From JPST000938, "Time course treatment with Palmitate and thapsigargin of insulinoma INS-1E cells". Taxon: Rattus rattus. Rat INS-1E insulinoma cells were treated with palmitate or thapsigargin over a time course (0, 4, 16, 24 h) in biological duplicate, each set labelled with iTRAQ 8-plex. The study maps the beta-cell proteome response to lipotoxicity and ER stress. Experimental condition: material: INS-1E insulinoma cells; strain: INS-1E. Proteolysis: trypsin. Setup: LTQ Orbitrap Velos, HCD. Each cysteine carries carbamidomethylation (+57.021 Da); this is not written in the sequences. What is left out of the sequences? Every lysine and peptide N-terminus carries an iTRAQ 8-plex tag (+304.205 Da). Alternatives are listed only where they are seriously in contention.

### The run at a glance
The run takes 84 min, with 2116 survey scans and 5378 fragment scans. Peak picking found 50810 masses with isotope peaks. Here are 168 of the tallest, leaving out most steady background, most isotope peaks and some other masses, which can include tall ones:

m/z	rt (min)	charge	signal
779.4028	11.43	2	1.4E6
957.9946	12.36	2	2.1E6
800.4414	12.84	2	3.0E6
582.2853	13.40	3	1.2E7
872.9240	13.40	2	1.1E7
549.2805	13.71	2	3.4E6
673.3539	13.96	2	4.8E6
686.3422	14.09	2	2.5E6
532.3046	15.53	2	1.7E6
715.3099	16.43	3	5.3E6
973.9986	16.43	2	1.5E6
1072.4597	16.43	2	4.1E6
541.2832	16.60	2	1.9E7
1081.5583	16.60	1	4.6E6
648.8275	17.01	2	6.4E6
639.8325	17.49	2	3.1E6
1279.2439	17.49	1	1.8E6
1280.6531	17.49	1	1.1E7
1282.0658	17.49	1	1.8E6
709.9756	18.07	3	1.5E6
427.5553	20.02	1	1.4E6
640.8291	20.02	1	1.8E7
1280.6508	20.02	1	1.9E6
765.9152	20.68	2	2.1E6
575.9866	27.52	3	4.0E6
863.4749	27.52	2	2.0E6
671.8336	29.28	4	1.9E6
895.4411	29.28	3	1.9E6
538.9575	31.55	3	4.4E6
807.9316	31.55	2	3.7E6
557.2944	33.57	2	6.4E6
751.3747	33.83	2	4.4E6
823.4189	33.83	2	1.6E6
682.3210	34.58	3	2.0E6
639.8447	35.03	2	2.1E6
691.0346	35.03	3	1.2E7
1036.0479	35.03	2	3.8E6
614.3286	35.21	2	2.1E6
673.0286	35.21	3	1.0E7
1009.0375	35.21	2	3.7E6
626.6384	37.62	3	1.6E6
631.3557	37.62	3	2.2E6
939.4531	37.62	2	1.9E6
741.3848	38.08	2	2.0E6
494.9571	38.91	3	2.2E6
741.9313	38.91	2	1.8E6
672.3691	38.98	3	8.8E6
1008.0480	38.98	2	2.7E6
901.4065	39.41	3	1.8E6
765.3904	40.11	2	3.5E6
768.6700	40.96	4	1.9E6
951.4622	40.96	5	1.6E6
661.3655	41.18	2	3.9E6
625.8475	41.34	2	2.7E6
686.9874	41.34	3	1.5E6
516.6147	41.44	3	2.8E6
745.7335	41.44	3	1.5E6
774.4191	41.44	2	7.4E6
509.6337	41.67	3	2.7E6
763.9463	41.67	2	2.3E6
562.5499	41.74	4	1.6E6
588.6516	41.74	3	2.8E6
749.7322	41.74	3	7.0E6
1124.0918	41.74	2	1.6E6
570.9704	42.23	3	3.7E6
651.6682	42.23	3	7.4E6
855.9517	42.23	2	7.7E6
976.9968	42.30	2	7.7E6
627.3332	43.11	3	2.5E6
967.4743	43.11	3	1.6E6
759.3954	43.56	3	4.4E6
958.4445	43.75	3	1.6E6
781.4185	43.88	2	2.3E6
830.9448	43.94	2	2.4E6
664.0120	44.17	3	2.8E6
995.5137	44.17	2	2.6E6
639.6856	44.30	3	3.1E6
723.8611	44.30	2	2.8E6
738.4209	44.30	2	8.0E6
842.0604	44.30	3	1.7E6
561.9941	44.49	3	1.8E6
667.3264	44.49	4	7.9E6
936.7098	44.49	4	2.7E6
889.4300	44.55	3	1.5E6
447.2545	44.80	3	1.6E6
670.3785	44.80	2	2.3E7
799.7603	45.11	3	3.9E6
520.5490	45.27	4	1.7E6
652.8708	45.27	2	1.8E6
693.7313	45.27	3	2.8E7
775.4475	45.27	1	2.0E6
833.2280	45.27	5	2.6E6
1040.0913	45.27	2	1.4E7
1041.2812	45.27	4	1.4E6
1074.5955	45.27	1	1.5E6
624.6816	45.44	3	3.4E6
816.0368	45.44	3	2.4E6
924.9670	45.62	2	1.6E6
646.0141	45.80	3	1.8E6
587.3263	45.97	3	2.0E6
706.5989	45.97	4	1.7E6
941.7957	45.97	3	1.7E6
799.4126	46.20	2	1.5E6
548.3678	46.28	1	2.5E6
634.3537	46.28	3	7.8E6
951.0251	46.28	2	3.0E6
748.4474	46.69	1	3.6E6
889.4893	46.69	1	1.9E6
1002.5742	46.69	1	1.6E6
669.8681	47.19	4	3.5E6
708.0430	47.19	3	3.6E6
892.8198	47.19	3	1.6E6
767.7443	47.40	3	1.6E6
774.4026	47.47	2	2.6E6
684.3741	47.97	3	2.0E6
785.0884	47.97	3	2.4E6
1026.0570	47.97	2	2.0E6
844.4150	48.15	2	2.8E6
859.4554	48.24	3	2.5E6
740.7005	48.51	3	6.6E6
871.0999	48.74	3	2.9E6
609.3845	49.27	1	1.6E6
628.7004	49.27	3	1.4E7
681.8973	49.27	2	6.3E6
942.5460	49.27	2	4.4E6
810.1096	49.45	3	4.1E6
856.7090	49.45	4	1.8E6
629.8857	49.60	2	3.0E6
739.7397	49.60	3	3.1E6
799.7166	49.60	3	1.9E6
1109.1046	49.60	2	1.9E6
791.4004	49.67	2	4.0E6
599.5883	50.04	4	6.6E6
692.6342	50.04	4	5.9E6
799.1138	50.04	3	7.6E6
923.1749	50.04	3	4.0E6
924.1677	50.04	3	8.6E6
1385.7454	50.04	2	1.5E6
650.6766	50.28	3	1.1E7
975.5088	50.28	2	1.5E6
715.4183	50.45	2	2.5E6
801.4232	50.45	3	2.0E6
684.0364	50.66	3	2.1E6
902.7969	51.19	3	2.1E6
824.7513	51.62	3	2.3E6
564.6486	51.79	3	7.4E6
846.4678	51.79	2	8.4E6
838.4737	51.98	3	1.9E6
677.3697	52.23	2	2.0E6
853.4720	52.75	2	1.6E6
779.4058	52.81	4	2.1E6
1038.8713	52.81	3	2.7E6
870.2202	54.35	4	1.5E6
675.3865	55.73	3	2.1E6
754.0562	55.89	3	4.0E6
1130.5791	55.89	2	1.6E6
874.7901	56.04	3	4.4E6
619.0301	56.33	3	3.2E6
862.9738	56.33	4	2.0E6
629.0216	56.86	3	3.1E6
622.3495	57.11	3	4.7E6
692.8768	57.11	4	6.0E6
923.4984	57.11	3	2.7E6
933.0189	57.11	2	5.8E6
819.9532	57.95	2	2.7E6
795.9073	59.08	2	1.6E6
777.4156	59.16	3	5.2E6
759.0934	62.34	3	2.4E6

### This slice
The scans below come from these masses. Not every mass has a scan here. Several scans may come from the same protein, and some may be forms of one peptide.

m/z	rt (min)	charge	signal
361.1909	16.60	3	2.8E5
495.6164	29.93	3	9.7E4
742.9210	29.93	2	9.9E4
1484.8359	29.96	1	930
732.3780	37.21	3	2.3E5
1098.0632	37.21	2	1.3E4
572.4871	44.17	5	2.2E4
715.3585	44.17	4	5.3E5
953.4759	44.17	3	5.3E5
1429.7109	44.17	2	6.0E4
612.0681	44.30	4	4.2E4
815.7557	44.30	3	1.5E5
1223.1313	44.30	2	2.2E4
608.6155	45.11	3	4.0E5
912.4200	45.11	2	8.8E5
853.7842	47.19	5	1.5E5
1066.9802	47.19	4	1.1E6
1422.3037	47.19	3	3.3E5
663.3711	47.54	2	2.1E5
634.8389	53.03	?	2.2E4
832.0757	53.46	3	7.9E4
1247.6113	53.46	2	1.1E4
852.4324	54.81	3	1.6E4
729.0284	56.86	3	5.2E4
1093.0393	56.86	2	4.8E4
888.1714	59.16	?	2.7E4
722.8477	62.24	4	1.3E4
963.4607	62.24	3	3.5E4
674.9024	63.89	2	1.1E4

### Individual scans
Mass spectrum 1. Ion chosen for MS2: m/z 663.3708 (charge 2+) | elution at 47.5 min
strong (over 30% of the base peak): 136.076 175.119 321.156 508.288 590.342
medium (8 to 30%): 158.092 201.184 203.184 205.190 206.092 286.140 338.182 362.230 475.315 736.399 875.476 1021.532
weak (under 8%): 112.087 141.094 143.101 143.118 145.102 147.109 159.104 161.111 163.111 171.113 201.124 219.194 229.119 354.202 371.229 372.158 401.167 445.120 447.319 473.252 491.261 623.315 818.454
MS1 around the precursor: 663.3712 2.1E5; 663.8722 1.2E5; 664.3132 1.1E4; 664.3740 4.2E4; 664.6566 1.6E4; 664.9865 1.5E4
Fragment matches:
* 112.09 = Imm-R-NH3
* 136.08 = Imm-Y
* 143.12 = internal GL-CO
* 158.09 = y1-NH3
* 171.11 = internal GL
* 175.12 = y1
* 201.12 = internal LD-CO
* 229.12 = internal LD
* 286.14 = internal IDG
* 321.16 = y2-NH3
* 338.18 = y2
* 362.23 = b1
* 401.17 = internal DIDG
* 447.32 = a2
* 475.32 = b2
* 491.26 = y4-NH3
* 508.29 = y4
* 590.34 = b3
* 623.32 = y5
* 736.40 = y6
* 818.45 = b5
* 875.48 = b6
Matches: {"GLDIDGLYR": "very high"}

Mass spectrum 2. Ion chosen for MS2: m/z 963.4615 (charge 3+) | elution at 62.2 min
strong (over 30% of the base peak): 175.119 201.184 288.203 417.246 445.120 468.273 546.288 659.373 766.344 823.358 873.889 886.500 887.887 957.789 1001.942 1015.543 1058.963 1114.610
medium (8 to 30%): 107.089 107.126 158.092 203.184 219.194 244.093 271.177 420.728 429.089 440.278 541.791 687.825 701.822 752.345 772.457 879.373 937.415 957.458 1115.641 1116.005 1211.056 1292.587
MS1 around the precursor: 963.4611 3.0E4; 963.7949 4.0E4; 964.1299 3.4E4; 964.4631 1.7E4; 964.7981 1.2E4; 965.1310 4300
Fragment matches:
* 158.09 = y1-NH3
* 175.12 = y1
* 244.09 = internal EN
* 271.18 = y2-NH3
* 288.20 = y2
* 417.25 = y3
* 420.73 = b4 2+
* 440.28 = a1
* 468.27 = b1
* 541.79 = b6 2+
* 546.29 = y4
* 659.37 = y5
* 701.82 = b8 2+
* 766.34 = b9 2+
* 772.46 = y6
* 823.36 = b10 2+
* 879.37 = b11-NH3 2+
* 886.50 = y7
* 887.89 = b11 2+
* 937.42 = b12 2+
* 957.46 = prec-H2O 3+
* 957.79 = prec-NH3 3+
* 1001.94 = b13 2+
* 1015.54 = y8
* 1058.96 = b14 2+
* 1114.61 = y9
* 1211.06 = y19 2+
* 1292.59 = b18-NH3 2+
Matches: {"YSERLECCENEVENIIEEIR": "very high"}

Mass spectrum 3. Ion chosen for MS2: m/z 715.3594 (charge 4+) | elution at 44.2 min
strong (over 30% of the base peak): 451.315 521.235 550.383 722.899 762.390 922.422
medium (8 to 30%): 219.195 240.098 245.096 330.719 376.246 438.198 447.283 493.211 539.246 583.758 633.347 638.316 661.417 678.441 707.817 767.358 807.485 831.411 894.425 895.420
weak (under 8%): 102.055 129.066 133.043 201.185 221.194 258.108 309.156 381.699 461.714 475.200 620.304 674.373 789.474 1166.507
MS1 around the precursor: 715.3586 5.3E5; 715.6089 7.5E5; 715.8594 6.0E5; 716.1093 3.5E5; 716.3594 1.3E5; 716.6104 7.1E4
Fragment matches:
* 102.06 = Imm-E
* 129.07 = internal AG
* 133.04 = Imm-C(cam)
* 240.10 = internal EQ-H2O
* 245.10 = internal PM(ox)
* 258.11 = internal EQ
* 309.16 = internal PPGG
* 376.25 = b1
* 438.20 = internal PPGGE
* 447.28 = b2
* 451.32 = y1
* 493.21 = internal PM(ox)FT
* 539.25 = internal PPGGET
* 550.38 = y2
* 633.35 = b4
* 661.42 = y3-NH3
* 674.37 = y10 2+
* 678.44 = y3
* 722.90 = y11 2+
* 762.39 = b5
* 789.47 = y4-H2O
* 807.49 = y4
* 894.43 = a6
* 895.42 = a6 isotope
* 922.42 = b6
* 1166.51 = b8
Matches: {"AAGEECPM(ox)FTPPGGETVEQVK": "very high"}

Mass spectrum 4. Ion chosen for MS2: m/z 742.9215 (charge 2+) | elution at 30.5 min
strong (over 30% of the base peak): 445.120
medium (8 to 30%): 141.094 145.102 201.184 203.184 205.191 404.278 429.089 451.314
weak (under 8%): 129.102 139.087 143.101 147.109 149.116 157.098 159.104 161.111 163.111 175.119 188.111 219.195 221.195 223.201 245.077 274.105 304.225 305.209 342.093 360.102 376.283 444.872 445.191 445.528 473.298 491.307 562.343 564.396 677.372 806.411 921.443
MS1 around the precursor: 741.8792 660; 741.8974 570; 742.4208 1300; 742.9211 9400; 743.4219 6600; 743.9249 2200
Fragment matches:
* 305.21 = whole tag
* 376.28 = a1
* 404.28 = b1
* 451.31 = y1
* 473.30 = b2-H2O
* 491.31 = b2
* 562.34 = b3
* 564.40 = y2
* 677.37 = b4
* 806.41 = b5
* 921.44 = b6
Matches: {"VSADEDLK": "very high"}

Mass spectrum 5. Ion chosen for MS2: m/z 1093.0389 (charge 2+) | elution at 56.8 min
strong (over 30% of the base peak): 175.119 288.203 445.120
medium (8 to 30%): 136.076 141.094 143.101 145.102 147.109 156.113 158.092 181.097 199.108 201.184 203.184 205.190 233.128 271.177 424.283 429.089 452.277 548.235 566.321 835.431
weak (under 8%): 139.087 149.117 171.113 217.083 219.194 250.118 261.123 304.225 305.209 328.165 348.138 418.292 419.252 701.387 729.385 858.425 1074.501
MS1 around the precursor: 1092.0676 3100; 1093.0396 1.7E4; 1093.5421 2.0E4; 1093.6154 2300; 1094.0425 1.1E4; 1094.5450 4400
Fragment matches:
* 136.08 = Imm-Y
* 158.09 = y1-NH3
* 171.11 = internal PT-CO
* 175.12 = y1
* 181.10 = internal PT-H2O
* 199.11 = internal PT
* 217.08 = internal ES
* 233.13 = internal YP-CO
* 261.12 = internal YP
* 271.18 = y2-NH3
* 288.20 = y2
* 305.21 = whole tag
* 424.28 = a1
* 452.28 = b1
* 548.24 = internal PTFSD
* 566.32 = b2
* 701.39 = a3
* 729.39 = b3
* 835.43 = y7
* 858.43 = b4
* 1074.50 = b6
Matches: {"FNYESELYPTFSDIR": "very high"}

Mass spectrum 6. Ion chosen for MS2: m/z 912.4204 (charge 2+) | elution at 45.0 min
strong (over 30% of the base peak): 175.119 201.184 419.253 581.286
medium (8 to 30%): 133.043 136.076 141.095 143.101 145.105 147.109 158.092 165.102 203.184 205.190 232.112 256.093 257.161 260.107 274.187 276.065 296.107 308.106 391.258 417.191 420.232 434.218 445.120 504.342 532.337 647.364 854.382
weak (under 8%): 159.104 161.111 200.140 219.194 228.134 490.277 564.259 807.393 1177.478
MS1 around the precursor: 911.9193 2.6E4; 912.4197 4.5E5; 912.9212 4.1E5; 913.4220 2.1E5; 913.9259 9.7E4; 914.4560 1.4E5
Fragment matches:
* 133.04 = Imm-C(cam)
* 136.08 = Imm-Y
* 158.09 = y1-NH3
* 175.12 = y1
* 232.11 = internal CV-CO
* 257.16 = y2-NH3
* 260.11 = internal CV
* 274.19 = y2
* 276.07 = internal DC
* 308.11 = internal FC
* 391.26 = a1
* 417.19 = y3-NH3
* 419.25 = b1
* 434.22 = y3
* 504.34 = a2
* 532.34 = b2
* 564.26 = y4-NH3
* 581.29 = y4
* 647.36 = b3
* 807.39 = b4
* 854.38 = y7
* 1177.48 = y9
Matches: {"NIDCYGTDFCVR": "very high"}

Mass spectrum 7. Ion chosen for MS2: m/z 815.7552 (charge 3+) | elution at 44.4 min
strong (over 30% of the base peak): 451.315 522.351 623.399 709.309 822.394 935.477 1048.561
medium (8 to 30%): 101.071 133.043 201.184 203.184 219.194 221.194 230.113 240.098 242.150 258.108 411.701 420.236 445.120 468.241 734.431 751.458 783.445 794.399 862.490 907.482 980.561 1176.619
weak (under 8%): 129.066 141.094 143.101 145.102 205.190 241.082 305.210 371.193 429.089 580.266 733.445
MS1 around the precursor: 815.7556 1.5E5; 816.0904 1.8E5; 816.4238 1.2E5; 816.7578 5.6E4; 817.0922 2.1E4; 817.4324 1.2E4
Fragment matches:
* 101.07 = Imm-Q
* 133.04 = Imm-C(cam)
* 230.11 = internal TQ
* 240.10 = internal QE-H2O
* 242.15 = internal LQ
* 258.11 = internal QE
* 305.21 = whole tag
* 371.19 = internal LQE
* 420.24 = b1
* 451.32 = y1
* 522.35 = y2
* 580.27 = b2
* 623.40 = y3
* 709.31 = b3
* 733.45 = y4-H2O
* 734.43 = y4-NH3
* 751.46 = y4
* 794.40 = a4
* 822.39 = b4
* 862.49 = y5-NH3
* 907.48 = a5
* 935.48 = b5
* 980.56 = y6
* 1048.56 = b6
* 1176.62 = b7
Matches: {"DCELLLQECTQQTAK": "very high"}

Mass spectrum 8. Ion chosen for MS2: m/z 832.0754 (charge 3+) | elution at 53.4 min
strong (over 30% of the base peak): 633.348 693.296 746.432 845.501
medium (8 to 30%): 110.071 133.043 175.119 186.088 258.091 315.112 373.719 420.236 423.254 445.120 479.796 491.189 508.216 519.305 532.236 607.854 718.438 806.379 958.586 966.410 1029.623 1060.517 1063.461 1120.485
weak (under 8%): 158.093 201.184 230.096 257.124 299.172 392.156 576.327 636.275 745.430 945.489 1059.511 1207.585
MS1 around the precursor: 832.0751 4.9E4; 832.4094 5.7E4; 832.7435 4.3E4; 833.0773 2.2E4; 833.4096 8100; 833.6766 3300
Fragment matches:
* 133.04 = Imm-C(cam)
* 158.09 = y1-NH3
* 175.12 = y1
* 186.09 = internal AN
* 230.10 = internal PC-CO
* 257.12 = internal ANA
* 258.09 = internal PC
* 299.17 = internal LAN
* 315.11 = internal CGP
* 420.24 = b1
* 491.19 = y3-NH3
* 508.22 = y3
* 519.31 = b2
* 532.24 = y8 2+
* 576.33 = b3
* 633.35 = b4
* 636.28 = y4
* 693.30 = y5
* 718.44 = a5
* 746.43 = b5
* 806.38 = y6
* 845.50 = b6
* 958.59 = b7
* 966.41 = y7
* 1029.62 = b8
* 1063.46 = y8
* 1120.49 = y9
Matches: {"DVGGIVLANACGPCIGQW(diox)DR": "high"}

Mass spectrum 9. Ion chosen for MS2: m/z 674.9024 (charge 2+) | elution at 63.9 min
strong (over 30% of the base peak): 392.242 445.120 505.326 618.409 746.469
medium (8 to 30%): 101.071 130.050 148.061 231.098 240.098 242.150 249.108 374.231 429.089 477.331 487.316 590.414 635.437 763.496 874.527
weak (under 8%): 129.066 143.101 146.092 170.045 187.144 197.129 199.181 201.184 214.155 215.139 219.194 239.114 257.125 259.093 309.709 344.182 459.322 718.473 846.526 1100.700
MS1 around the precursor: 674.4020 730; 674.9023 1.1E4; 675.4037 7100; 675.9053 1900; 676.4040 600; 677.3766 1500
Fragment matches:
* 101.07 = Imm-Q
* 130.05 = y1-H2O
* 148.06 = y1
* 187.14 = internal LT-CO
* 197.13 = internal LT-H2O
* 214.16 = internal LQ-CO
* 215.14 = internal LT
* 231.10 = y2-H2O
* 242.15 = internal LQ
* 249.11 = y2
* 257.13 = internal QQ
* 344.18 = y3-H2O
* 392.24 = b1
* 477.33 = a2
* 487.32 = b2-H2O
* 505.33 = b2
* 590.41 = a3
* 618.41 = b3
* 718.47 = a4
* 746.47 = b4
* 846.53 = a5
* 874.53 = b5
* 1100.70 = b7
Matches: {"SLLQQLLTE": "very high"}

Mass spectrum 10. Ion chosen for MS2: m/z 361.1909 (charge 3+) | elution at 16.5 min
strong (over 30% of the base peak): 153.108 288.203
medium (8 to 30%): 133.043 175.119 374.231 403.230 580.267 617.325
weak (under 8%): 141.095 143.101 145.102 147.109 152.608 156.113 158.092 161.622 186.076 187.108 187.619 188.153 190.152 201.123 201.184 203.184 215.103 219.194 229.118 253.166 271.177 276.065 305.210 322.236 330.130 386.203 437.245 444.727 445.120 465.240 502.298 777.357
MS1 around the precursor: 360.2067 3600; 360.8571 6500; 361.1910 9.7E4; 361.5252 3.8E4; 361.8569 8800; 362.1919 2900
Fragment matches: nothing assigned
Matches: unidentified

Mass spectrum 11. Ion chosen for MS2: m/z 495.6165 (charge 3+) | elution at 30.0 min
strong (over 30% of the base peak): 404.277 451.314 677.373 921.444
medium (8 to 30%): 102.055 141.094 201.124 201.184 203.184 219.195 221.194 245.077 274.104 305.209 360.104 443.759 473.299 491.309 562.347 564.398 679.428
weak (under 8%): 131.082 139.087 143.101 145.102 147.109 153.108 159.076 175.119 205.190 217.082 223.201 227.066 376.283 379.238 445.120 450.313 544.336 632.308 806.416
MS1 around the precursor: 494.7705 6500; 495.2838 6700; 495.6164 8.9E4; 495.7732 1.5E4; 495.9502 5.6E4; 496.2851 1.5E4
The same neutral mass as scan 4, in a different charge state and at about the same time. Shared peaks include scan 4's b1, b2, b3, b4, b5, b6, y1 and y2.
Fragment matches:
* 102.06 = Imm-E
* 131.08 = internal SA-CO
* 159.08 = internal SA
* 217.08 = internal DE-CO
* 227.07 = internal DE-H2O
* 245.08 = internal DE
* 274.10 = internal SAD
* 305.21 = whole tag
* 360.10 = internal DED
* 376.28 = a1
* 404.28 = b1
* 451.31 = y1
* 473.30 = b2-H2O
* 491.31 = b2
* 544.34 = b3-H2O
* 562.35 = b3
* 564.40 = y2
* 677.37 = b4
* 679.43 = y3
* 806.42 = b5
* 921.44 = b6
Matches: {"VSADEDLK": "very high"}

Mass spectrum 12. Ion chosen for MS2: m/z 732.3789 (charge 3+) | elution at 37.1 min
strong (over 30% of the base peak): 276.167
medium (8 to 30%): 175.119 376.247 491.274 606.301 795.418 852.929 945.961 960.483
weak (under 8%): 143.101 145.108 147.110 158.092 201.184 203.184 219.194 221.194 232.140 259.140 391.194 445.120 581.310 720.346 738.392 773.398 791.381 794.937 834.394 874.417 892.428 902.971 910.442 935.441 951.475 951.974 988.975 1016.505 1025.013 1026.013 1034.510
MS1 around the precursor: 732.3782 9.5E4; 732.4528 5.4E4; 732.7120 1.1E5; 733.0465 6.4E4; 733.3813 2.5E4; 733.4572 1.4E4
Fragment matches:
* 158.09 = y1-NH3
* 175.12 = y1
* 259.14 = y2-NH3
* 276.17 = y2
* 376.25 = b1
* 391.19 = y3
* 491.27 = b2
* 581.31 = b8 2+
* 606.30 = b3
* 720.35 = b4
* 738.39 = b11 2+
* 791.38 = b5
* 794.94 = b12 2+
* 795.42 = y14 2+
* 834.39 = y7
* 852.93 = y15 2+
* 874.42 = b6-H2O
* 892.43 = b6
* 902.97 = b14 2+
* 910.44 = y16 2+
* 935.44 = y8
* 951.48 = b15-H2O 2+
* 951.97 = b15-NH3 2+
* 960.48 = b15 2+
* 1016.51 = y9-H2O
* 1034.51 = y9
Matches: {"ADDNATIRVTNLSEDTR": "very high"}

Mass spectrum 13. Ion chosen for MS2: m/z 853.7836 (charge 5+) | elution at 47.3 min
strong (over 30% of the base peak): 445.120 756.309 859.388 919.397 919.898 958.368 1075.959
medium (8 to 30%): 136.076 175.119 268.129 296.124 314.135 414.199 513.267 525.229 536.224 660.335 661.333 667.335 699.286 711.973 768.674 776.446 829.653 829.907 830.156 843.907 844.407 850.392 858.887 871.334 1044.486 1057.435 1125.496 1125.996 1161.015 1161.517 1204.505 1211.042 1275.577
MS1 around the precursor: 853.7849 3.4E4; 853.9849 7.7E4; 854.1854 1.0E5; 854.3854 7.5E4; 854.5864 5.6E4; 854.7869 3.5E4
Fragment matches:
* 136.08 = Imm-Y
* 175.12 = y1
* 296.12 = internal PTD-H2O
* 314.14 = internal PTD
* 414.20 = internal PSTGA
* 513.27 = internal PSTGAV
* 536.22 = y4
* 667.34 = b3
* 699.29 = y5
* 756.31 = y6
* 858.89 = y16 2+
* 859.39 = y16 2+ isotope
* 871.33 = y7
* 919.40 = b13 2+
* 919.90 = b13 2+ isotope
* 958.37 = y8
* 1057.44 = y9
* 1075.96 = b16 2+
* 1125.50 = b17 2+
* 1126.00 = b17 2+ isotope
* 1161.02 = b18 2+
* 1161.52 = b18 2+ isotope
* 1204.51 = y10
Matches: {"SM(ox)QPGSDQNHFCQPTDVAVEPSTGAVFVSDGYCNSR": "high"}

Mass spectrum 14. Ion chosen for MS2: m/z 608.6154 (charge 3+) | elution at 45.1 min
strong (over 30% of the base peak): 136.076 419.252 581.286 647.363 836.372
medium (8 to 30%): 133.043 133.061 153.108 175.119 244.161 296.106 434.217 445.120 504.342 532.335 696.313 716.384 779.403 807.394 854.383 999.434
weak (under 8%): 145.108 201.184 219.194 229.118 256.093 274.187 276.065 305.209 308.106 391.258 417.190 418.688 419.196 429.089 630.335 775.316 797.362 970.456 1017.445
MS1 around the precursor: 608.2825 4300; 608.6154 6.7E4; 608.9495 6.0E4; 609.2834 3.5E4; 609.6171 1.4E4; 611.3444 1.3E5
The same neutral mass as scan 6, in a different charge state and at about the same time. Recurring here: that scan's b2, b3, b4, y1, y2, y3, y4 and y7.
Fragment matches:
* 133.04 = Imm-C(cam)
* 136.08 = Imm-Y
* 175.12 = y1
* 229.12 = internal ID
* 274.19 = y2
* 276.07 = internal DC
* 305.21 = whole tag
* 308.11 = internal FC
* 391.26 = a1
* 417.19 = y3-NH3
* 418.69 = y7-H2O 2+
* 419.20 = y7-H2O 2+ isotope
* 419.25 = b1
* 434.22 = y3
* 504.34 = a2
* 532.34 = b2
* 581.29 = y4
* 630.34 = b3-NH3
* 647.36 = b3
* 696.31 = y5
* 779.40 = a4
* 797.36 = y6
* 807.39 = b4
* 836.37 = y7-H2O
* 854.38 = y7
* 970.46 = b5
* 999.43 = y8-H2O
* 1017.45 = y8
Matches: {"NIDCYGTDFCVR": "very high"}

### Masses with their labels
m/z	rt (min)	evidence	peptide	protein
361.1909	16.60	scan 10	not assigned	-
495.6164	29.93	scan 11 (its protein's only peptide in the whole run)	VSADEDLK	Snx6 (rests on one peptide)
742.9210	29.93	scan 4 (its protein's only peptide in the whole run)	VSADEDLK	Snx6 (rests on one peptide)
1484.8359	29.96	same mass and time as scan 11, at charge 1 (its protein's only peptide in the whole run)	VSADEDLK	Snx6 (rests on one peptide)
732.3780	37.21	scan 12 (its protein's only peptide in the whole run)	ADDNATIRVTNLSEDTR	Eif3g (rests on one peptide)
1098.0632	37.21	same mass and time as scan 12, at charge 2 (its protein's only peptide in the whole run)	ADDNATIRVTNLSEDTR	Eif3g (rests on one peptide)
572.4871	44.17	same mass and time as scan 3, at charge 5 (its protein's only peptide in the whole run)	AAGEECPM(ox)FTPPGGETVEQVK	Tigar (rests on one peptide)
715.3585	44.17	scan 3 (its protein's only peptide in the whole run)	AAGEECPM(ox)FTPPGGETVEQVK	Tigar (rests on one peptide)
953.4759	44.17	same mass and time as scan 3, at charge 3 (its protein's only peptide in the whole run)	AAGEECPM(ox)FTPPGGETVEQVK	Tigar (rests on one peptide)
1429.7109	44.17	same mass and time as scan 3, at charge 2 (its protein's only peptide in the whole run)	AAGEECPM(ox)FTPPGGETVEQVK	Tigar (rests on one peptide)
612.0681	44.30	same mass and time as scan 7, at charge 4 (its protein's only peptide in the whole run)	DCELLLQECTQQTAK	Sec14l2 (rests on one peptide)
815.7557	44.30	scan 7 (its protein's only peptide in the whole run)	DCELLLQECTQQTAK	Sec14l2 (rests on one peptide)
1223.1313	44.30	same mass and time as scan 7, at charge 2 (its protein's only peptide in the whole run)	DCELLLQECTQQTAK	Sec14l2 (rests on one peptide)
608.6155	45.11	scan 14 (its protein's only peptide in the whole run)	NIDCYGTDFCVR	Mboat7 (rests on one peptide)
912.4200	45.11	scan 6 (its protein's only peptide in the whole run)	NIDCYGTDFCVR	Mboat7 (rests on one peptide)
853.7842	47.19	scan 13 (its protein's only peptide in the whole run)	SM(ox)QPGSDQNHFCQPTDVAVEPSTGAVFVSDGYCNSR	Pam (rests on one peptide)
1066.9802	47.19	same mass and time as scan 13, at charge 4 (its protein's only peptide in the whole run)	SM(ox)QPGSDQNHFCQPTDVAVEPSTGAVFVSDGYCNSR	Pam (rests on one peptide)
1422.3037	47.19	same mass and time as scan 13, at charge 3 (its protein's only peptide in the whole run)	SM(ox)QPGSDQNHFCQPTDVAVEPSTGAVFVSDGYCNSR	Pam (rests on one peptide)
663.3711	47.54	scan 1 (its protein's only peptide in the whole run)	GLDIDGLYR	Arhgap27 (rests on one peptide)
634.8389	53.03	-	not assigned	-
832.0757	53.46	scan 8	DVGGIVLANACGPCIGQW(diox)DR	Aco2
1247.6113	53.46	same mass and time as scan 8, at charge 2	DVGGIVLANACGPCIGQW(diox)DR	Aco2
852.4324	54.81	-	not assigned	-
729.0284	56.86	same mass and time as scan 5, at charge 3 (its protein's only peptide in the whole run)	FNYESELYPTFSDIR	Riok2 (rests on one peptide)
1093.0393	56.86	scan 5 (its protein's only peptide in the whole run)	FNYESELYPTFSDIR	Riok2 (rests on one peptide)
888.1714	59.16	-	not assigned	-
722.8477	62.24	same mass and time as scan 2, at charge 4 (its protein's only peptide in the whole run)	YSERLECCENEVENIIEEIR	Nub1 (rests on one peptide)
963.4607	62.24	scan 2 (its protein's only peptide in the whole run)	YSERLECCENEVENIIEEIR	Nub1 (rests on one peptide)
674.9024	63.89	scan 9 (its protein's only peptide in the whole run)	SLLQQLLTE	Ncoa1 (rests on one peptide)